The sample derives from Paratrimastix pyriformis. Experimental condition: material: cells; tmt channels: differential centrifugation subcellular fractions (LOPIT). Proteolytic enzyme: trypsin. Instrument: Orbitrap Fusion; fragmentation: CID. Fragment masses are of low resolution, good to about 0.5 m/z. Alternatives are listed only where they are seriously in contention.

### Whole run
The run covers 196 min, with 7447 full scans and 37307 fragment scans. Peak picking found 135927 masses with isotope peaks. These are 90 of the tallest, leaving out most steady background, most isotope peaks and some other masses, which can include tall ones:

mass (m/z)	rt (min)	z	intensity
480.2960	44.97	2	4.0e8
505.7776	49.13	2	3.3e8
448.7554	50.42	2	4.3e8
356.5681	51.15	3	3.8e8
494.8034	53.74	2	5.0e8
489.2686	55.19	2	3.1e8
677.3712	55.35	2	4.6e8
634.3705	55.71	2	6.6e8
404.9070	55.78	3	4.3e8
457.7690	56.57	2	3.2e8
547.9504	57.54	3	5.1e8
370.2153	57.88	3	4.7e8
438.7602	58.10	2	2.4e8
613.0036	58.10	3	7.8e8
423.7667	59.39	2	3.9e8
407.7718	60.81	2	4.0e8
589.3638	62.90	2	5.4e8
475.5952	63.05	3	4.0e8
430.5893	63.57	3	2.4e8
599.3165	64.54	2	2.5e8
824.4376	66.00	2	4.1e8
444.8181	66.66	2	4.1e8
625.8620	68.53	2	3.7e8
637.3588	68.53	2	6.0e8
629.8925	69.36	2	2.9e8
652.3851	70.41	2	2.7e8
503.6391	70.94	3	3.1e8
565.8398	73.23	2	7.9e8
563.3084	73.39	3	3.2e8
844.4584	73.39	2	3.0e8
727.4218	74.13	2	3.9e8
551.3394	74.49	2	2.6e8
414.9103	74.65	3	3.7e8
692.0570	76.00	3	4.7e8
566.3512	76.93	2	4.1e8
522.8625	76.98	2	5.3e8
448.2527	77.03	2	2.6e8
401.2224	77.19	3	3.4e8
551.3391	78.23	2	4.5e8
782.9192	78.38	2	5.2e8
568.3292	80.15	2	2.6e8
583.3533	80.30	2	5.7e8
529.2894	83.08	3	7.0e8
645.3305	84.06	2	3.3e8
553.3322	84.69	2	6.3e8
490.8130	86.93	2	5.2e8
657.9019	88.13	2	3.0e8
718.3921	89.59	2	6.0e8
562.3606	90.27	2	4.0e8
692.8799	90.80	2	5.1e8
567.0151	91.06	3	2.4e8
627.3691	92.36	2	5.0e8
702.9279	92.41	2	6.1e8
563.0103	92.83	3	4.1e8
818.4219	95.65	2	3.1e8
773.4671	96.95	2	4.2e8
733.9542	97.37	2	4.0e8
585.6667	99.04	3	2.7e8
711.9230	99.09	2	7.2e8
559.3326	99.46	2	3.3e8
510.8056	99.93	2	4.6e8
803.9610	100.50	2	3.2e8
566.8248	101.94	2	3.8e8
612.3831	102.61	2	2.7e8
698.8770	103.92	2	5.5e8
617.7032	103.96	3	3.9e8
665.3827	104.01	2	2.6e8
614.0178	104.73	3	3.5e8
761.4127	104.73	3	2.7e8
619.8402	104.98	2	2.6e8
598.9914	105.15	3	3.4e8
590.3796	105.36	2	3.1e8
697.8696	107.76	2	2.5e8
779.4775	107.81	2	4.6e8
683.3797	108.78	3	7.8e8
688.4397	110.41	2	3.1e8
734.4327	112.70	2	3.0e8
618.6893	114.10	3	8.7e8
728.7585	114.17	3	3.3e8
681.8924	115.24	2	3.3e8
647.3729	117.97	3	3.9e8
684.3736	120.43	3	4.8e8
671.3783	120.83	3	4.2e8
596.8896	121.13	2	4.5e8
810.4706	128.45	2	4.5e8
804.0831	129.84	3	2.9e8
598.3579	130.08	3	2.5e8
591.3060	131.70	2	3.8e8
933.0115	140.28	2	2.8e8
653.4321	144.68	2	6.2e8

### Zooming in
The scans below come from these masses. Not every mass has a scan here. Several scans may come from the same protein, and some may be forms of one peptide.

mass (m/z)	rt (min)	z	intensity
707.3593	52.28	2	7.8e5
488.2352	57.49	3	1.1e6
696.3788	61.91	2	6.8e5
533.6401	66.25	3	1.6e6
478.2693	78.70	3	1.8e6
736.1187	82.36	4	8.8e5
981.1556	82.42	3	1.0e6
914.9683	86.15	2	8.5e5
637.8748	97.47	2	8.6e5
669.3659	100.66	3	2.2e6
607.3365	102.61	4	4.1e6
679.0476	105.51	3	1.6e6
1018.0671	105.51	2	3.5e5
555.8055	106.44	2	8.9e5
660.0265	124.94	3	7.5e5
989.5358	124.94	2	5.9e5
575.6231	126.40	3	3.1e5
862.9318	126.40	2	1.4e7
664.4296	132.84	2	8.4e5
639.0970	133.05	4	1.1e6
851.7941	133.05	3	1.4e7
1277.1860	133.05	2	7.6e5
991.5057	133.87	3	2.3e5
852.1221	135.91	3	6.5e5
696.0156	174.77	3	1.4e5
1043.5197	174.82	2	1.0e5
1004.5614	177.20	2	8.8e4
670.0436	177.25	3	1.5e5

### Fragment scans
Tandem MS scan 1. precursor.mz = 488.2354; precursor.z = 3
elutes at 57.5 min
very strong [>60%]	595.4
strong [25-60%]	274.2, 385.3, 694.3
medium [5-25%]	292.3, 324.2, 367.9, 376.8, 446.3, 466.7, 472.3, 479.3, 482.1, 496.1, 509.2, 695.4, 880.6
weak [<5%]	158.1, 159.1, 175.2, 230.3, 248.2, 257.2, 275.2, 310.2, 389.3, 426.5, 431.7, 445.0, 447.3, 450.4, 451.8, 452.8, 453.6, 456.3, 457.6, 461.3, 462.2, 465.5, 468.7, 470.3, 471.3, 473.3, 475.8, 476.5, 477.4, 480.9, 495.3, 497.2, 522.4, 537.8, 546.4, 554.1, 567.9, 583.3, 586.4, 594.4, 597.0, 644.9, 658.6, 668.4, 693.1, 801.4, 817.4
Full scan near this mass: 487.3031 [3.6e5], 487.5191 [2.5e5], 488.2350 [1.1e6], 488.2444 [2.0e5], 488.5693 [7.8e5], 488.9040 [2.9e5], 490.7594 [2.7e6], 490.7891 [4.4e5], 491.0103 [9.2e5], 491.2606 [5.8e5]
Ions assigned:
y1 175.2
y2 274.2
y5^2 292.3
y6^2 385.3
y4 446.3
y4+i 447.3
y8^2 471.3
b6^2 509.2
b2 522.4
b7^2 537.8
y5 583.3
b8-18^2 586.4
b8^2 595.4
b9^2 644.9
b4 694.3
b4+i 695.4
Peptide matches:
- [TMT6plex]-YEGDWHGDVR (prob. 0.99)
Source protein: MORN repeat protein (PAPYR_3777, A0ABQ8ULJ1)

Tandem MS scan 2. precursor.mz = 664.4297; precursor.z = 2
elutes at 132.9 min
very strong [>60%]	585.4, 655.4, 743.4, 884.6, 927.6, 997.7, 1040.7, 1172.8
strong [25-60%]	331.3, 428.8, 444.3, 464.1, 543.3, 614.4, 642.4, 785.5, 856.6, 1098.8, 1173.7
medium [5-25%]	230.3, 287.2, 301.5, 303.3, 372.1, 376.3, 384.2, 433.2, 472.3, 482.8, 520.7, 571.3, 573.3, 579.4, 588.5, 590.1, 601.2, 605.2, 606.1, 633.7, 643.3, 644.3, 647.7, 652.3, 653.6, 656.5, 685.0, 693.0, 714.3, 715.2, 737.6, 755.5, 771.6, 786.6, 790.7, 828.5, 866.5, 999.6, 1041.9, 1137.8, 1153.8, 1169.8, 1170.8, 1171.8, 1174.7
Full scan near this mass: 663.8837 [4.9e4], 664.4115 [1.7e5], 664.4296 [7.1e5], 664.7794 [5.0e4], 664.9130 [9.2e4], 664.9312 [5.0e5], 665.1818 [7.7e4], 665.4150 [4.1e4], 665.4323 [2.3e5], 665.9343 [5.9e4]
Ions assigned:
a1 303.3
b1 331.3
b2 444.3
y4 472.3
b3 543.3
y5 585.4
b4 614.4
parent-18^2 655.4
y6 714.3
b5 743.4
y7 785.5
y7+i 786.6
b6 856.6
y8-18 866.5
y8 884.6
b7 927.6
y9 997.7
b8 1040.7
b9 1153.8
Peptide matches:
- [TMT6plex]-TIVAELALLR (prob. 0.99)
Source protein: DExH-box ATP-dependent RNA helicase DExH14 (PAPYR_865, A0ABQ8UVX9)

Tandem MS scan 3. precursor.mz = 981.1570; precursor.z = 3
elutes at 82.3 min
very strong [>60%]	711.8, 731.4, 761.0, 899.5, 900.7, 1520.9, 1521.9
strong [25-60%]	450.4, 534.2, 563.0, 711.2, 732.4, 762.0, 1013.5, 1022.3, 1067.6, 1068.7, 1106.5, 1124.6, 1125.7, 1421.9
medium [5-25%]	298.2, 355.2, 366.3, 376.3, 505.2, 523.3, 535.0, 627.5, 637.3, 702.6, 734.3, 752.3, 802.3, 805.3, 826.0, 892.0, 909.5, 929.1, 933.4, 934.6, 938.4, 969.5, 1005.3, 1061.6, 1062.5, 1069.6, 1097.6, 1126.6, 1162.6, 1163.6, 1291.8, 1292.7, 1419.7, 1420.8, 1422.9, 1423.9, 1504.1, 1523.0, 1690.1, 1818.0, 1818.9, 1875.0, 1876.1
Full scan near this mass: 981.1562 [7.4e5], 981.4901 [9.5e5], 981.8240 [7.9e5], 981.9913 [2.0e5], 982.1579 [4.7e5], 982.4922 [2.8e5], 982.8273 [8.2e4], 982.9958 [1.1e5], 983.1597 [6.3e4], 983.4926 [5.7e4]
Ions assigned:
y4^2 366.3
y1 376.3
y6^2 450.4
y2 505.2
y9^2 563.0
y10^2 627.5
y12-18^2 702.6
y12^2 711.8
y4 731.4
y4+i 732.4
b4 734.3
b11^2 761.0
y5 802.3
b5 805.3
y14^2 826.0
y6 899.5
b14-18^2 900.7
b14^2 909.5
b15-18^2 929.1
b6 933.4
b15^2 938.4
y17^2 1005.3
b17^2 1022.3
b7 1061.6
b7+i 1062.5
y8 1067.6
y8+i 1068.7
b19^2 or y9-18 1106.5
y9 1124.6
y9+i 1125.7
b8 1162.6
b9 1291.8
b9+i 1292.7
b10 1419.7
b10+i 1420.8
y12 1421.9
y12+i 1422.9
b11 1520.9
b11+i 1521.9
b14 1818.0
b14+i 1818.9
b15 1875.0
b15+i 1876.1
Peptide matches:
- [TMT6plex]-DIM[Oxidation]EAQQTEQTPAEGPAPAPEEK[TMT6plex] (prob. 0.99)
Source protein: Uncharacterized protein (PAPYR_1050, A0ABQ8UTF4)

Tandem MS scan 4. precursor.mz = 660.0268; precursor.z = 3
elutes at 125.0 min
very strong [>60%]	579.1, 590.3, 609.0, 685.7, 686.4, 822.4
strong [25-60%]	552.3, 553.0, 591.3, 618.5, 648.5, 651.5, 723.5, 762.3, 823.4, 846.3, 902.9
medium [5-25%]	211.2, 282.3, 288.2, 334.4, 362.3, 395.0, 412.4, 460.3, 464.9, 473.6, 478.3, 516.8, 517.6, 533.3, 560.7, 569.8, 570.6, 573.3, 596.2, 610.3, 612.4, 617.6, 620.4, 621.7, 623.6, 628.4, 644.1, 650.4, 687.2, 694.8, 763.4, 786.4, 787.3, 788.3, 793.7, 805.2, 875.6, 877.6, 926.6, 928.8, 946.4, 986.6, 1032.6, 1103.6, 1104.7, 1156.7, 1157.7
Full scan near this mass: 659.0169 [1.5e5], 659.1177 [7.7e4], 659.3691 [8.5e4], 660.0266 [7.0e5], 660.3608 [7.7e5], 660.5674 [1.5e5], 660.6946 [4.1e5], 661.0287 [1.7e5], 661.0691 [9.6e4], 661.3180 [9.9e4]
Ions assigned:
y2 288.2
b6^2 460.3
y9-18^2 464.9
y9^2 473.6
b7^2 516.8
y4 533.3
b8^2 552.3
y11-18^2 569.8
y5-17 573.3
y11^2 579.1
y5 590.3
y5+i 591.3
b9^2 609.0
y12^2 628.4
b10-18^2 650.4
y13^2 or b11-18^2 685.7
b11^2 694.8
b12^2 723.5
y7 762.3
y7+i 763.4
b5 822.4
b5+i 823.4
b14^2 846.3
y8 875.6
b15^2 902.9
y9 946.4
b7 1032.6
b8 1103.6
b8+i 1104.7
y11 1156.7
y11+i 1157.7
Peptide matches:
- [TMT6plex]-SYENVPIALTAGNMLR (prob. 0.99)
Source protein: Calcium-binding protein 39 (PAPYR_3009, A0ABQ8UNK6)

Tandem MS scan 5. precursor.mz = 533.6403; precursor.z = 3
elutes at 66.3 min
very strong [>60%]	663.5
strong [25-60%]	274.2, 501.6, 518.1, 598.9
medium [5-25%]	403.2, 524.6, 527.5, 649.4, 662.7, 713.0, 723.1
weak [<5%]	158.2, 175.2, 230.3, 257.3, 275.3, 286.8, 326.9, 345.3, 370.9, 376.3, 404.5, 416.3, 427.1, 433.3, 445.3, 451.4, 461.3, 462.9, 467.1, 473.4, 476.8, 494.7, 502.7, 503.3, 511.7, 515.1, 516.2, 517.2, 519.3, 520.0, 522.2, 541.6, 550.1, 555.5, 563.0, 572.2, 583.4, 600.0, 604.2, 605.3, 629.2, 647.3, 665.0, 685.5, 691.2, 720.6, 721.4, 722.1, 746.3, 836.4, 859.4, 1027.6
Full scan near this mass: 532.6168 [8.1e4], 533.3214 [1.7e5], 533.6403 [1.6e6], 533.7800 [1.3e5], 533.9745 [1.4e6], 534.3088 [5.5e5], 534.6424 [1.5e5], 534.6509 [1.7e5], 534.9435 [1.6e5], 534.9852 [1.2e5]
Ions assigned:
y1 175.2
y2-17 257.3
y2 274.2
b3^2 286.8
y3 403.2
b2 416.3
b7^2 476.8
y4 518.1
y4+i 519.3
b8^2 541.6
b9^2 598.9
y5 647.3
b10^2 663.5
b11^2 713.0
y6 746.3
y7 859.4
y9 1027.6
Peptide matches:
- [TMT6plex]-SVRPALVEDEVR (prob. 0.99)
Source protein: DExH-box ATP-dependent RNA helicase DExH14 (PAPYR_865, A0ABQ8UVX9)

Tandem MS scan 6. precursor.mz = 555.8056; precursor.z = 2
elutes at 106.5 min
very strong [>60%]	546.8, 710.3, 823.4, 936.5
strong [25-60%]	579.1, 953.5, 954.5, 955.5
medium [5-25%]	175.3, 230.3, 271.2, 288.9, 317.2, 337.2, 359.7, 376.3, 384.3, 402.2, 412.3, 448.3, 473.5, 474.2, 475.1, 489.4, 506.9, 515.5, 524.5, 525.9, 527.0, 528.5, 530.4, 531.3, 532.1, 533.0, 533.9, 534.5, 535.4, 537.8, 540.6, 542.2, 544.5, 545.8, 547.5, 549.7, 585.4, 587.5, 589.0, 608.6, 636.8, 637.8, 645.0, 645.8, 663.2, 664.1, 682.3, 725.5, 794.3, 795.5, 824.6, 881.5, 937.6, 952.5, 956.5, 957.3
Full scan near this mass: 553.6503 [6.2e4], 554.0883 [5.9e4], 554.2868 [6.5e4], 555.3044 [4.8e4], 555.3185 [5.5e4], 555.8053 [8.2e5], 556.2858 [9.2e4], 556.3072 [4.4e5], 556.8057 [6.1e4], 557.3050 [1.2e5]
Ions assigned:
y1 175.3
y2-17 271.2
b1 317.2
y3-17 384.3
b2 448.3
y4 532.1
parent-18^2 546.8
b3 579.1
y5 663.2
a4 682.3
b4 710.3
y6 794.3
y6+i 795.5
b5 823.4
b5+i 824.6
b6 936.5
b6+i 937.6
Peptide matches:
- [TMT6plex]-SMMMLLR (prob. 0.90)
Source protein: Calcium-binding protein 39 (PAPYR_3009, A0ABQ8UNK6)

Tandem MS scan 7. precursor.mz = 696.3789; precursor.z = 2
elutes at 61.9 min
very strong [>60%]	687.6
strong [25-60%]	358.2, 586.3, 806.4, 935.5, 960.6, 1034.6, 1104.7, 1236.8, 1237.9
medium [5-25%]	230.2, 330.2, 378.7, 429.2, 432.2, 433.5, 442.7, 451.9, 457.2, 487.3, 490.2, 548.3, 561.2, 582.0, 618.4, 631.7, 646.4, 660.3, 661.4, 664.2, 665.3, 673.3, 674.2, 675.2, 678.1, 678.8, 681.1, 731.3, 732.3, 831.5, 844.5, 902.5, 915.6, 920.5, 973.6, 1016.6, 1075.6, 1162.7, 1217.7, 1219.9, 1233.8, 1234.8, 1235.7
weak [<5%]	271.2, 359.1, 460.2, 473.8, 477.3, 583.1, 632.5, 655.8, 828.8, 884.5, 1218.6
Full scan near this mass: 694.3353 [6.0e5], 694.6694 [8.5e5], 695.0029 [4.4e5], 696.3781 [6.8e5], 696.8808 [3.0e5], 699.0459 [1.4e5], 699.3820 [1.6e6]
Ions assigned:
y2-17 271.2
a1 330.2
b1 358.2
b1+i 359.1
a2 429.2
b2 457.2
y4 490.2
b3 586.3
y5 618.4
b4 673.3
parent-18^2 687.6
y7 806.4
b6-18 884.5
b6 902.5
y8 935.5
b7 973.6
y9-18 1016.6
y9 1034.6
b8 1104.7
b9 1217.7
b9+i 1218.6
Peptide matches:
- [TMT6plex]-QVESTQAMIR (prob. 0.99)
Source protein: DExH-box ATP-dependent RNA helicase DExH14 (PAPYR_865, A0ABQ8UVX9)

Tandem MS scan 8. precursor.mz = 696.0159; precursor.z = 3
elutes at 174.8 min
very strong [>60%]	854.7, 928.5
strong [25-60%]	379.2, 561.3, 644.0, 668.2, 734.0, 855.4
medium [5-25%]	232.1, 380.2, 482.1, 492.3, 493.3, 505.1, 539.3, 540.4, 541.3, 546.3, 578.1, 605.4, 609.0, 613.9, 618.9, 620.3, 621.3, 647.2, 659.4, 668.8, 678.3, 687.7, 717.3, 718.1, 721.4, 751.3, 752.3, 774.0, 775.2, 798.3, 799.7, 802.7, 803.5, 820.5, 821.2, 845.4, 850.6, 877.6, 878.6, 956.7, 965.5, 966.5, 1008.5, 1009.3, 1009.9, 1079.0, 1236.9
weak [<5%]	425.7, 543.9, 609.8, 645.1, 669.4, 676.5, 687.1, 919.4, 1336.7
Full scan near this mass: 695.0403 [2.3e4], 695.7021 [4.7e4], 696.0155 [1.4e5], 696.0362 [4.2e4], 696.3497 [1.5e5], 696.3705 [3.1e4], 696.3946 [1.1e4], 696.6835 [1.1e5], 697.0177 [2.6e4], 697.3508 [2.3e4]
Ions assigned:
y2 232.1
y3 379.2
y3+i 380.2
y7^2 425.7
y4 492.3
y4+i 493.3
b8^2 505.1
b9^2 561.3
y10^2 605.4
b10^2 618.9
y5 620.3
b11-18^2 659.4
b11^2 668.2
b5 721.4
b12^2 734.0
y6 751.3
y6+i 752.3
y14^2 or b13^2 798.3
b6 820.5
b14-18^2 845.4
y7 850.6
b14^2 854.7
b16^2 956.7
y8 965.5
y8+i 966.5
b8 1008.5
b8+i 1009.3
Peptide matches:
- [TMT6plex]-GGFDDVGMLDVMQIFGR (prob. 0.99)
Source protein: DExH-box ATP-dependent RNA helicase DExH14 (PAPYR_865, A0ABQ8UVX9)

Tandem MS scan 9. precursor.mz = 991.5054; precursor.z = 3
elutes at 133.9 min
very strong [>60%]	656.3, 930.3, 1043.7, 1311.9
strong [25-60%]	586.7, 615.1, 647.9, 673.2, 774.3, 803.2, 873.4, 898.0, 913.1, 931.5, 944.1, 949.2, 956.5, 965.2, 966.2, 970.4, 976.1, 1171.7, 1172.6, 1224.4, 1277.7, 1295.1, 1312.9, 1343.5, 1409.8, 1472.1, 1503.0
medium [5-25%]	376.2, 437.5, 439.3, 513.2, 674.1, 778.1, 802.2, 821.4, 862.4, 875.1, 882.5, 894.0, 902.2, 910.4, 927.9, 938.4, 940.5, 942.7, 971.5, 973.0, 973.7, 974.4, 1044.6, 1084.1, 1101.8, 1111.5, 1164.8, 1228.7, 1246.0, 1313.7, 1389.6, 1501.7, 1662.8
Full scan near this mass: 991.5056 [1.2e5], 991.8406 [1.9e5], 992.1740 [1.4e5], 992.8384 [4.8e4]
Ions assigned:
y1 376.2
y5^2 437.5
b9^2 615.1
y4 774.3
y12^2 873.4
b7 1043.7
b7+i 1044.6
y7 1101.8
b18-18^2 1164.8
b8 1171.7
b8+i 1172.6
b9 1228.7
y9 1311.9
y9+i 1312.9
y10 1472.1
b11 1501.7
Peptide matches:
- [TMT6plex]-EANEEQIQGC[Carbamidomethyl]LC[Carbamidomethyl]PLIDVFNHK[TMT6plex] (prob. 0.99)
Source protein: Histone-lysine N-methyltransferase SETD3 (PAPYR_3915, A0ABQ8UM27)

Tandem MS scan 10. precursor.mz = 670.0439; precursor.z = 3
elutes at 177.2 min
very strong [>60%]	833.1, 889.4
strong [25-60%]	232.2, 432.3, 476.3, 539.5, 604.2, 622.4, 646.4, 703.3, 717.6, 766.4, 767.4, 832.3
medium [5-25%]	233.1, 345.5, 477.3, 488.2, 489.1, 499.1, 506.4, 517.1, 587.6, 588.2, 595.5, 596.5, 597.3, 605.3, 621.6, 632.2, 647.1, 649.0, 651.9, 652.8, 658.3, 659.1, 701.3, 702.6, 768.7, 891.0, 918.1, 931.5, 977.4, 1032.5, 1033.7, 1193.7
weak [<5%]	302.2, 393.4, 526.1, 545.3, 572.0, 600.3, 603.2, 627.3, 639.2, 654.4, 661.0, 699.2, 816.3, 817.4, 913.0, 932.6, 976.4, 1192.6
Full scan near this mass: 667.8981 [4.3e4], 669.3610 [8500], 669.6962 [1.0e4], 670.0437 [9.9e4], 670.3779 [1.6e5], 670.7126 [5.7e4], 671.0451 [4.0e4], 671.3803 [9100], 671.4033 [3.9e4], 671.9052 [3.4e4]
Ions assigned:
y2 232.2
y3 345.5
b1 393.4
b5^2 432.3
y4 476.3
y4+i 477.3
b6^2 489.1
b2 506.4
y9^2 517.1
b7^2 539.5
y5 604.2
y5+i 605.3
b9^2 646.4
y12^2 or b10^2 703.3
y6 717.6
b4 766.4
b12^2 832.3
b13^2 889.4
y8 931.5
y8+i 932.6
y9 1032.5
y9+i 1033.7
b8 1192.6
Peptide matches:
- [TMT6plex]-YLPYPITDVLQMIGR (prob. 0.99)
Source protein: DExH-box ATP-dependent RNA helicase DExH14 (PAPYR_865, A0ABQ8UVX9)

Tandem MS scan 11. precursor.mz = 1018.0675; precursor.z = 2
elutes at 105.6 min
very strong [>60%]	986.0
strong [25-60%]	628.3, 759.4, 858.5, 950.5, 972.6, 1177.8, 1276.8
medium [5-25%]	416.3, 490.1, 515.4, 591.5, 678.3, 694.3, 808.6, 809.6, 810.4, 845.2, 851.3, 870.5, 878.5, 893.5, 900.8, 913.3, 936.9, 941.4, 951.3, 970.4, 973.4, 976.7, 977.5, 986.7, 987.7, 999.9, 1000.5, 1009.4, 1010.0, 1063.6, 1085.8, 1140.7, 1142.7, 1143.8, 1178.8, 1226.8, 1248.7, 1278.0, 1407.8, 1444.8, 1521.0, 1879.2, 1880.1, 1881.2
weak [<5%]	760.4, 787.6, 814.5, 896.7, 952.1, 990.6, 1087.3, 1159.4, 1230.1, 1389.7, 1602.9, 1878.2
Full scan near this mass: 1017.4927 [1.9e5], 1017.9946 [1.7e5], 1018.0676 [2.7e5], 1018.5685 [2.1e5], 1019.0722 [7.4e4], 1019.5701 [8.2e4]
Ions assigned:
b2 416.3
b3 515.4
y4 591.5
b4 628.3
y5 678.3
b5 759.4
b5+i 760.4
b6 858.5
y7 893.5
y8 950.5
y8+i 951.3
b7 972.6
parent-18^2 1009.4
parent-17^2 1010.0
y9 1063.6
b8 1085.8
b9 1142.7
b9+i 1143.8
y10 1177.8
y10+i 1178.8
y11 1276.8
y11+i 1278.0
y12-18 1389.7
y12 1407.8
b12 1444.8
y13 1521.0
Peptide matches:
- [TMT6plex]-GEVLMVNIGSQSTGGK[TMT6plex] (prob. 0.99)
Source protein: protein-synthesizing GTPase (PAPYR_2584, A0ABQ8UPN2)

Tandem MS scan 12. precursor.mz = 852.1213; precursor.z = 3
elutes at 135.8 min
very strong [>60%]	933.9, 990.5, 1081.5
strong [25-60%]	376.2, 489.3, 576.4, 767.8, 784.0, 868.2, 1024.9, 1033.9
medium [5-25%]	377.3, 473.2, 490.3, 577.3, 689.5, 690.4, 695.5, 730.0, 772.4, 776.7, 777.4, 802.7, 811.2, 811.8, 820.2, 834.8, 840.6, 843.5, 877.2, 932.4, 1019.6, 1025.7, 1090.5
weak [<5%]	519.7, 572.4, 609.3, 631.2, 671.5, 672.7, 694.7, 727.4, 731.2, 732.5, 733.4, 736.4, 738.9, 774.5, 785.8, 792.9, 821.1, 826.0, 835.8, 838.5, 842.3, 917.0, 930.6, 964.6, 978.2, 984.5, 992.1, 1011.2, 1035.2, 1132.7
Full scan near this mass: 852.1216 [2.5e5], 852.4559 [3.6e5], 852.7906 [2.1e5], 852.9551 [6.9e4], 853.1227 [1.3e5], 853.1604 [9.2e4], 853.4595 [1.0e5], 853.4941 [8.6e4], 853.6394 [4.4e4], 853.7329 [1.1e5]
Ions assigned:
y1 376.2
y1+i 377.3
y2 489.3
y2+i 490.3
a3 572.4
y3 576.4
y3+i 577.3
y4 689.5
y4+i 690.4
b9^2 695.5
b10-18^2 767.8
y5 802.7
b12-18^2 868.2
b12^2 877.2
b13^2 933.9
b14^2 990.5
b15^2 1033.9
Peptide matches:
- [TMT6plex]-QEIEC[Carbamidomethyl]QN[Deamidated]QEYSLLLSIK[TMT6plex] (prob. 0.45)
- [TMT6plex]-QEIEC[Carbamidomethyl]Q[Deamidated]NQEYSLLLSIK[TMT6plex] (prob. 0.25)
- [TMT6plex]-QEIEC[Carbamidomethyl]QNQ[Deamidated]EYSLLLSIK[TMT6plex] (prob. 0.10)
- [TMT6plex]-Q[Deamidated]EIEC[Carbamidomethyl]QNQEYSLLLSIK[TMT6plex] (prob. 0.05)
The site of the modification is ambiguous.
Source protein: Keratin, type I cytoskeletal 9 (KRT9, P35527, Homo sapiens) (or a close relative), a common contaminant

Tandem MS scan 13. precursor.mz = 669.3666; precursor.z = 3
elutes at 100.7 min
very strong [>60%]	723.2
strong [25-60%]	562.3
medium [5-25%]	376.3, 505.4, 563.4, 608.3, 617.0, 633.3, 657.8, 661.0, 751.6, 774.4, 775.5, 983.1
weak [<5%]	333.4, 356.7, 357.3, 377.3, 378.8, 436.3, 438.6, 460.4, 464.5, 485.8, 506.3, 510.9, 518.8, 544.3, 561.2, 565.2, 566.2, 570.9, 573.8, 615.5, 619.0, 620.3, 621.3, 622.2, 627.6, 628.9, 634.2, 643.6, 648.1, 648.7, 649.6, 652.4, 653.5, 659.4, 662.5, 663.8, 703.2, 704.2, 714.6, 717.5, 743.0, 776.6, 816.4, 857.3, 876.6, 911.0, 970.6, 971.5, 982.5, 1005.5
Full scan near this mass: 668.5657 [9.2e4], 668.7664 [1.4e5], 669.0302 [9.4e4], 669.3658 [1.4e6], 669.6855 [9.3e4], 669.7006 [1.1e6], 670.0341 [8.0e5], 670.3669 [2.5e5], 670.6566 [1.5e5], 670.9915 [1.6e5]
Ions assigned:
y1 376.3
y1+i 377.3
b7^2 485.8
y2 505.4
y7^2 518.8
y3-18 544.3
y3 562.3
y3+i 563.4
y9^2 617.0
b11^2 723.2
b12^2 751.6
b5 774.4
y5 775.5
y5+i 776.6
b7 970.6
Peptide matches:
- [TMT6plex]-MQLTAPVC[Carbamidomethyl]TNVGEK[TMT6plex] (prob. 0.99)
Source protein: protein-synthesizing GTPase (PAPYR_2584, A0ABQ8UPN2)

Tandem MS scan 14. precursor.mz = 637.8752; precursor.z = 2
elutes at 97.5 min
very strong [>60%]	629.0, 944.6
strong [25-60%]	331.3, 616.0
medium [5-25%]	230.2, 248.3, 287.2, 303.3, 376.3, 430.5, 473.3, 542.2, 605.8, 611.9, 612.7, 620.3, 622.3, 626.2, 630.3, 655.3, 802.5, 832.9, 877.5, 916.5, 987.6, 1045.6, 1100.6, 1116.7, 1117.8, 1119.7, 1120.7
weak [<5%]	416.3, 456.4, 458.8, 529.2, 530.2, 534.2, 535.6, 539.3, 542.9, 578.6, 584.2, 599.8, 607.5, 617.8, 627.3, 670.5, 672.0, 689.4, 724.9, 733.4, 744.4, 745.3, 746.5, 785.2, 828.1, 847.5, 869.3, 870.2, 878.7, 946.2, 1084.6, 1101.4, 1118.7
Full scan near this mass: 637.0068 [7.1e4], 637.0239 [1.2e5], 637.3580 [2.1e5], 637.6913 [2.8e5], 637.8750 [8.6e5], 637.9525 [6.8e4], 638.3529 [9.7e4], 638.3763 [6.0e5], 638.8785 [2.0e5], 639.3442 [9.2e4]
Ions assigned:
a1 303.3
b1 331.3
y4 416.3
y5-17 456.4
y5 473.3
b3 542.2
y6 620.3
parent-18^2 629.0
b4 655.3
y7 733.4
b5 802.5
y8 847.5
b7 916.5
y9 944.6
b8 987.6
b9 1100.6
b9+i 1101.4
Peptide matches:
- [TMT6plex]-TPNLFGGAIR (prob. 0.99)
Source protein: DExH-box ATP-dependent RNA helicase DExH14 (PAPYR_865, A0ABQ8UVX9)

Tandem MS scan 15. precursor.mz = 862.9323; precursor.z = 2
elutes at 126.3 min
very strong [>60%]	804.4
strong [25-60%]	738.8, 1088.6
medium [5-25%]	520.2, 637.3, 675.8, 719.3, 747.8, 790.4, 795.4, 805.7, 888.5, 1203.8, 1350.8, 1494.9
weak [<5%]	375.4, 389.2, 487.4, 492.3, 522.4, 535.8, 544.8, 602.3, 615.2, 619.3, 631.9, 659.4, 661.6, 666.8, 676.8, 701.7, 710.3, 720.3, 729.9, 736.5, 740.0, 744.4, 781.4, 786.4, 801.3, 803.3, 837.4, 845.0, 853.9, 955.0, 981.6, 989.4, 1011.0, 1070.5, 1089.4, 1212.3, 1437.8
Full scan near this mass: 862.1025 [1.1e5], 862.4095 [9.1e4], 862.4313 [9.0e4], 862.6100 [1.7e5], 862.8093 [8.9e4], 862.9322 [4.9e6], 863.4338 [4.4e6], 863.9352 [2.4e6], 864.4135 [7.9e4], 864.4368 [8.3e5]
Ions assigned:
y4 375.4
y5 522.4
y6 637.3
y7 736.5
b5 744.4
y8 837.4
b7 888.5
b8 989.4
b9 1088.6
b9+i 1089.4
b10 1203.8
b11 1350.8
b12 1437.8
b13 1494.9
Peptide matches:
- [TMT6plex]-EGAQEGSTVDFSGIV (prob. 0.99)
Source protein: Uncharacterized protein (PAPYR_1050, A0ABQ8UTF4)

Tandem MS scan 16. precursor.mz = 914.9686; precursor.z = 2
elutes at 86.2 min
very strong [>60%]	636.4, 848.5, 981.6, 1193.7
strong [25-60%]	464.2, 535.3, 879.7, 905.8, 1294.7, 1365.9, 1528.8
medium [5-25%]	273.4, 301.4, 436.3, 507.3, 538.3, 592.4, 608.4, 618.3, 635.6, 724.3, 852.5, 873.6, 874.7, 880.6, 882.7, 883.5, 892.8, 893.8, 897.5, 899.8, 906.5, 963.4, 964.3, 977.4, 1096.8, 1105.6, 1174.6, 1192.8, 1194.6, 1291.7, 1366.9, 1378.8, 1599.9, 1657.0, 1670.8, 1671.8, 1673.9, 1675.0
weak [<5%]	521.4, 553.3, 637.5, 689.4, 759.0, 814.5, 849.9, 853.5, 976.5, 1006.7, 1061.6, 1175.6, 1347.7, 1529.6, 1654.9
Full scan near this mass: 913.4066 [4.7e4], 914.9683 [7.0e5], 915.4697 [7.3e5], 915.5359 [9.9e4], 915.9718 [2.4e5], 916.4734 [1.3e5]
Ions assigned:
a1 273.4
b1 301.4
a2 436.3
b2 464.2
a3 507.3
y4-17 521.4
b3 535.3
y4 538.3
a4 608.4
b4-18 618.3
b4 636.4
y6 724.3
b6 848.5
y7 852.5
y7+i 853.5
parent-18^2 905.8
y8-18 963.4
b7 977.4
y8 981.6
y9 1096.8
b8 1105.6
b9-18 1174.6
b9 1192.8
y10 1193.7
y10+i 1194.6
b10 1291.7
y11 1294.7
y12-18 1347.7
y12 1365.9
y12+i 1366.9
b11 1378.8
y13 1528.8
y13+i 1529.6
b13 1654.9
Peptide matches:
- [TMT6plex]-AYATPDQ[Deamidated]QSVSIYR (prob. 0.80)
- [TMT6plex]-AYATPDQQ[Deamidated]SVSIYR (prob. 0.15)
The site of the modification is ambiguous.
Source protein: Uncharacterized protein (PAPYR_1050, A0ABQ8UTF4)

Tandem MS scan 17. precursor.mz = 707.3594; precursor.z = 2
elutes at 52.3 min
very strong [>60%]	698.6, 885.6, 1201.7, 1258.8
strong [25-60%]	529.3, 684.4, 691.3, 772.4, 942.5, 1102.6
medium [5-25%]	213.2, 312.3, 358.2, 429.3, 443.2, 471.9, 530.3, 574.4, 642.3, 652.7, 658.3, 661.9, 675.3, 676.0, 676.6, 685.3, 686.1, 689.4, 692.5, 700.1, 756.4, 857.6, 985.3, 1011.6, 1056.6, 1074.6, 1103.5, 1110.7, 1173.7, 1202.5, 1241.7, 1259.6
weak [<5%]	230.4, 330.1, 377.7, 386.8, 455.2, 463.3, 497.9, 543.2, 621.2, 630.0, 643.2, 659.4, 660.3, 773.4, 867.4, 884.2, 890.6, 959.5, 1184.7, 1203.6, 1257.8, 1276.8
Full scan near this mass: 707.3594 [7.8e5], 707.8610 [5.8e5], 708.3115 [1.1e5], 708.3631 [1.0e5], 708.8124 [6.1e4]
Ions assigned:
y2 213.2
y3 312.3
b1 358.2
b2 429.3
y4-17 455.2
y5 529.3
y6 642.3
y6+i 643.2
b4 658.3
b4+i 659.4
parent-18^2 698.6
y7 756.4
b5 772.4
b5+i 773.4
a6 857.6
b6 885.6
b7 942.5
y9 985.3
y10 1056.6
a8 1074.6
b8 1102.6
b8+i 1103.5
a9 1173.7
b9-17 1184.7
b9 1201.7
b10-17 1241.7
b10 1258.8
b10+i 1259.6
Peptide matches:
- [TMT6plex]-QATQNIGC[Carbamidomethyl]VGH (prob. 0.99)
Source protein: protein-synthesizing GTPase (PAPYR_2584, A0ABQ8UPN2)

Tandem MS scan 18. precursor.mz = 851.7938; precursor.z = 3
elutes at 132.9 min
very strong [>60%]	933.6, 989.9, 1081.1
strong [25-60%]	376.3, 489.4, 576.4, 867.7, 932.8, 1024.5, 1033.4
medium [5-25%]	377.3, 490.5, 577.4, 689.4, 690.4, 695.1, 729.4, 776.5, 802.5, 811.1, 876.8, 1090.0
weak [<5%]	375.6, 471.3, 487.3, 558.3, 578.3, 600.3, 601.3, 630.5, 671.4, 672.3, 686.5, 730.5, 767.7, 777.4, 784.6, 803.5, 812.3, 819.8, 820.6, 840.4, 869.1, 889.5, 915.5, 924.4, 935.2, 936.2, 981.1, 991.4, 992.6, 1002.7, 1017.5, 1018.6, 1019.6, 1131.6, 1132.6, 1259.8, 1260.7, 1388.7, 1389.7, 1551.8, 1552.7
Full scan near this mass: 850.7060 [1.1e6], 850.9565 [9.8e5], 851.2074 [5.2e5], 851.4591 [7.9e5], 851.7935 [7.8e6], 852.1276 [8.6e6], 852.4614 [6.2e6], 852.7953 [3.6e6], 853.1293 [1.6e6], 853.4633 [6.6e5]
Ions assigned:
y1 376.3
y1+i 377.3
b2 487.3
y2 489.4
y2+i 490.5
y3-18 558.3
y3 576.4
y3+i 577.4
b3 600.3
b3+i 601.3
b8^2 630.5
y4-18 671.4
y4-18+i 672.3
y4 689.4
y4+i 690.4
b9^2 695.1
b4 729.4
b4+i 730.5
b10^2 776.5
y5 802.5
y5+i 803.5
b11-18^2 811.1
b11^2 819.8
b12-18^2 867.7
b12^2 876.8
b13^2 932.8
b14^2 989.9
b6 1017.5
b6+i 1018.6
b15^2 1033.4
b10 1551.8
b10+i 1552.7
Peptide matches:
- [TMT6plex]-QEIEC[Carbamidomethyl]QNQEYSLLLSIK[TMT6plex] (prob. 0.99)
Source protein: Keratin, type I cytoskeletal 9 (KRT9, P35527, Homo sapiens) (or a close relative), a common contaminant

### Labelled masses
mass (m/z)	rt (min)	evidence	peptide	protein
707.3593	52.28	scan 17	[TMT6plex]-QATQNIGC[Carbamidomethyl]VGH	protein-synthesizing GTPase (A0ABQ8UPN2)
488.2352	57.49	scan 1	[TMT6plex]-YEGDWHGDVR	MORN repeat protein (A0ABQ8ULJ1)
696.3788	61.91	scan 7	[TMT6plex]-QVESTQAMIR	DExH-box ATP-dependent RNA helicase DExH14 (A0ABQ8UVX9)
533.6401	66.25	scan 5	[TMT6plex]-SVRPALVEDEVR	DExH-box ATP-dependent RNA helicase DExH14 (A0ABQ8UVX9)
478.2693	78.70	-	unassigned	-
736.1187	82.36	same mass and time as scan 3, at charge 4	[TMT6plex]-DIM[Oxidation]EAQQTEQTPAEGPAPAPEEK[TMT6plex]	Uncharacterized protein (A0ABQ8UTF4)
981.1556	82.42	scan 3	[TMT6plex]-DIM[Oxidation]EAQQTEQTPAEGPAPAPEEK[TMT6plex]	Uncharacterized protein (A0ABQ8UTF4)
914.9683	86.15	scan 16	[TMT6plex]-AYATPDQ[Deamidated]QSVSIYR (site uncertain)	Uncharacterized protein (A0ABQ8UTF4)
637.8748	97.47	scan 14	[TMT6plex]-TPNLFGGAIR	DExH-box ATP-dependent RNA helicase DExH14 (A0ABQ8UVX9)
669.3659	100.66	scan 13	[TMT6plex]-MQLTAPVC[Carbamidomethyl]TNVGEK[TMT6plex]	protein-synthesizing GTPase (A0ABQ8UPN2)
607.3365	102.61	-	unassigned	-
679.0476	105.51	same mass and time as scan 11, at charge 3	[TMT6plex]-GEVLMVNIGSQSTGGK[TMT6plex]	protein-synthesizing GTPase (A0ABQ8UPN2)
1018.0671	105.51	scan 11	[TMT6plex]-GEVLMVNIGSQSTGGK[TMT6plex]	protein-synthesizing GTPase (A0ABQ8UPN2)
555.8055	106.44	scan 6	[TMT6plex]-SMMMLLR	Calcium-binding protein 39 (A0ABQ8UNK6)
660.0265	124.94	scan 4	[TMT6plex]-SYENVPIALTAGNMLR	Calcium-binding protein 39 (A0ABQ8UNK6)
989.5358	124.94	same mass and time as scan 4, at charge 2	[TMT6plex]-SYENVPIALTAGNMLR	Calcium-binding protein 39 (A0ABQ8UNK6)
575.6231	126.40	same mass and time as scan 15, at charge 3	[TMT6plex]-EGAQEGSTVDFSGIV	Uncharacterized protein (A0ABQ8UTF4)
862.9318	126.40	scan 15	[TMT6plex]-EGAQEGSTVDFSGIV	Uncharacterized protein (A0ABQ8UTF4)
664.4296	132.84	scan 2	[TMT6plex]-TIVAELALLR	DExH-box ATP-dependent RNA helicase DExH14 (A0ABQ8UVX9)
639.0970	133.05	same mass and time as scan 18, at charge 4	[TMT6plex]-QEIEC[Carbamidomethyl]QNQEYSLLLSIK[TMT6plex]	KRT9 of Homo sapiens (or a close relative), a contaminant
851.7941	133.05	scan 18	[TMT6plex]-QEIEC[Carbamidomethyl]QNQEYSLLLSIK[TMT6plex]	KRT9 of Homo sapiens (or a close relative), a contaminant
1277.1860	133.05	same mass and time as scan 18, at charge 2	[TMT6plex]-QEIEC[Carbamidomethyl]QNQEYSLLLSIK[TMT6plex]	KRT9 of Homo sapiens (or a close relative), a contaminant
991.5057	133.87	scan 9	[TMT6plex]-EANEEQIQGC[Carbamidomethyl]LC[Carbamidomethyl]PLIDVFNHK[TMT6plex]	Histone-lysine N-methyltransferase SETD3 (A0ABQ8UM27)
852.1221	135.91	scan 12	[TMT6plex]-QEIEC[Carbamidomethyl]QN[Deamidated]QEYSLLLSIK[TMT6plex] (site uncertain)	KRT9 of Homo sapiens (or a close relative), a contaminant
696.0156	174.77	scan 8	[TMT6plex]-GGFDDVGMLDVMQIFGR	DExH-box ATP-dependent RNA helicase DExH14 (A0ABQ8UVX9)
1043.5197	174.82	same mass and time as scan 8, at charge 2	[TMT6plex]-GGFDDVGMLDVMQIFGR	DExH-box ATP-dependent RNA helicase DExH14 (A0ABQ8UVX9)
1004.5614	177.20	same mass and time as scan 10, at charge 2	[TMT6plex]-YLPYPITDVLQMIGR	DExH-box ATP-dependent RNA helicase DExH14 (A0ABQ8UVX9)
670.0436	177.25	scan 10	[TMT6plex]-YLPYPITDVLQMIGR	DExH-box ATP-dependent RNA helicase DExH14 (A0ABQ8UVX9)

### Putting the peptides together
- Scans 2, 5, 7, 8, 10 and 14: 6 peptides of DExH-box ATP-dependent RNA helicase DExH14 (PAPYR_865, A0ABQ8UVX9). These scans cover residues 647-656, 853-869, 1344-1353, 1663-1677, 1814-1823 and 1991-2002 of its 2067 residues.
- Scans 3, 15 and 16: 3 peptides of Uncharacterized protein (PAPYR_1050, A0ABQ8UTF4). These scans cover residues 61-83, 105-118 and 233-247 of its 247 residues.
- Scans 4 and 6: 2 peptides of Calcium-binding protein 39 (PAPYR_3009, A0ABQ8UNK6). These scans cover residues 132-147 and 257-263 of its 331 residues.
- Scans 11, 13 and 17: 3 peptides of protein-synthesizing GTPase (PAPYR_2584, A0ABQ8UPN2). These scans cover residues 69-79, 431-446 and 457-470 of its 483 residues.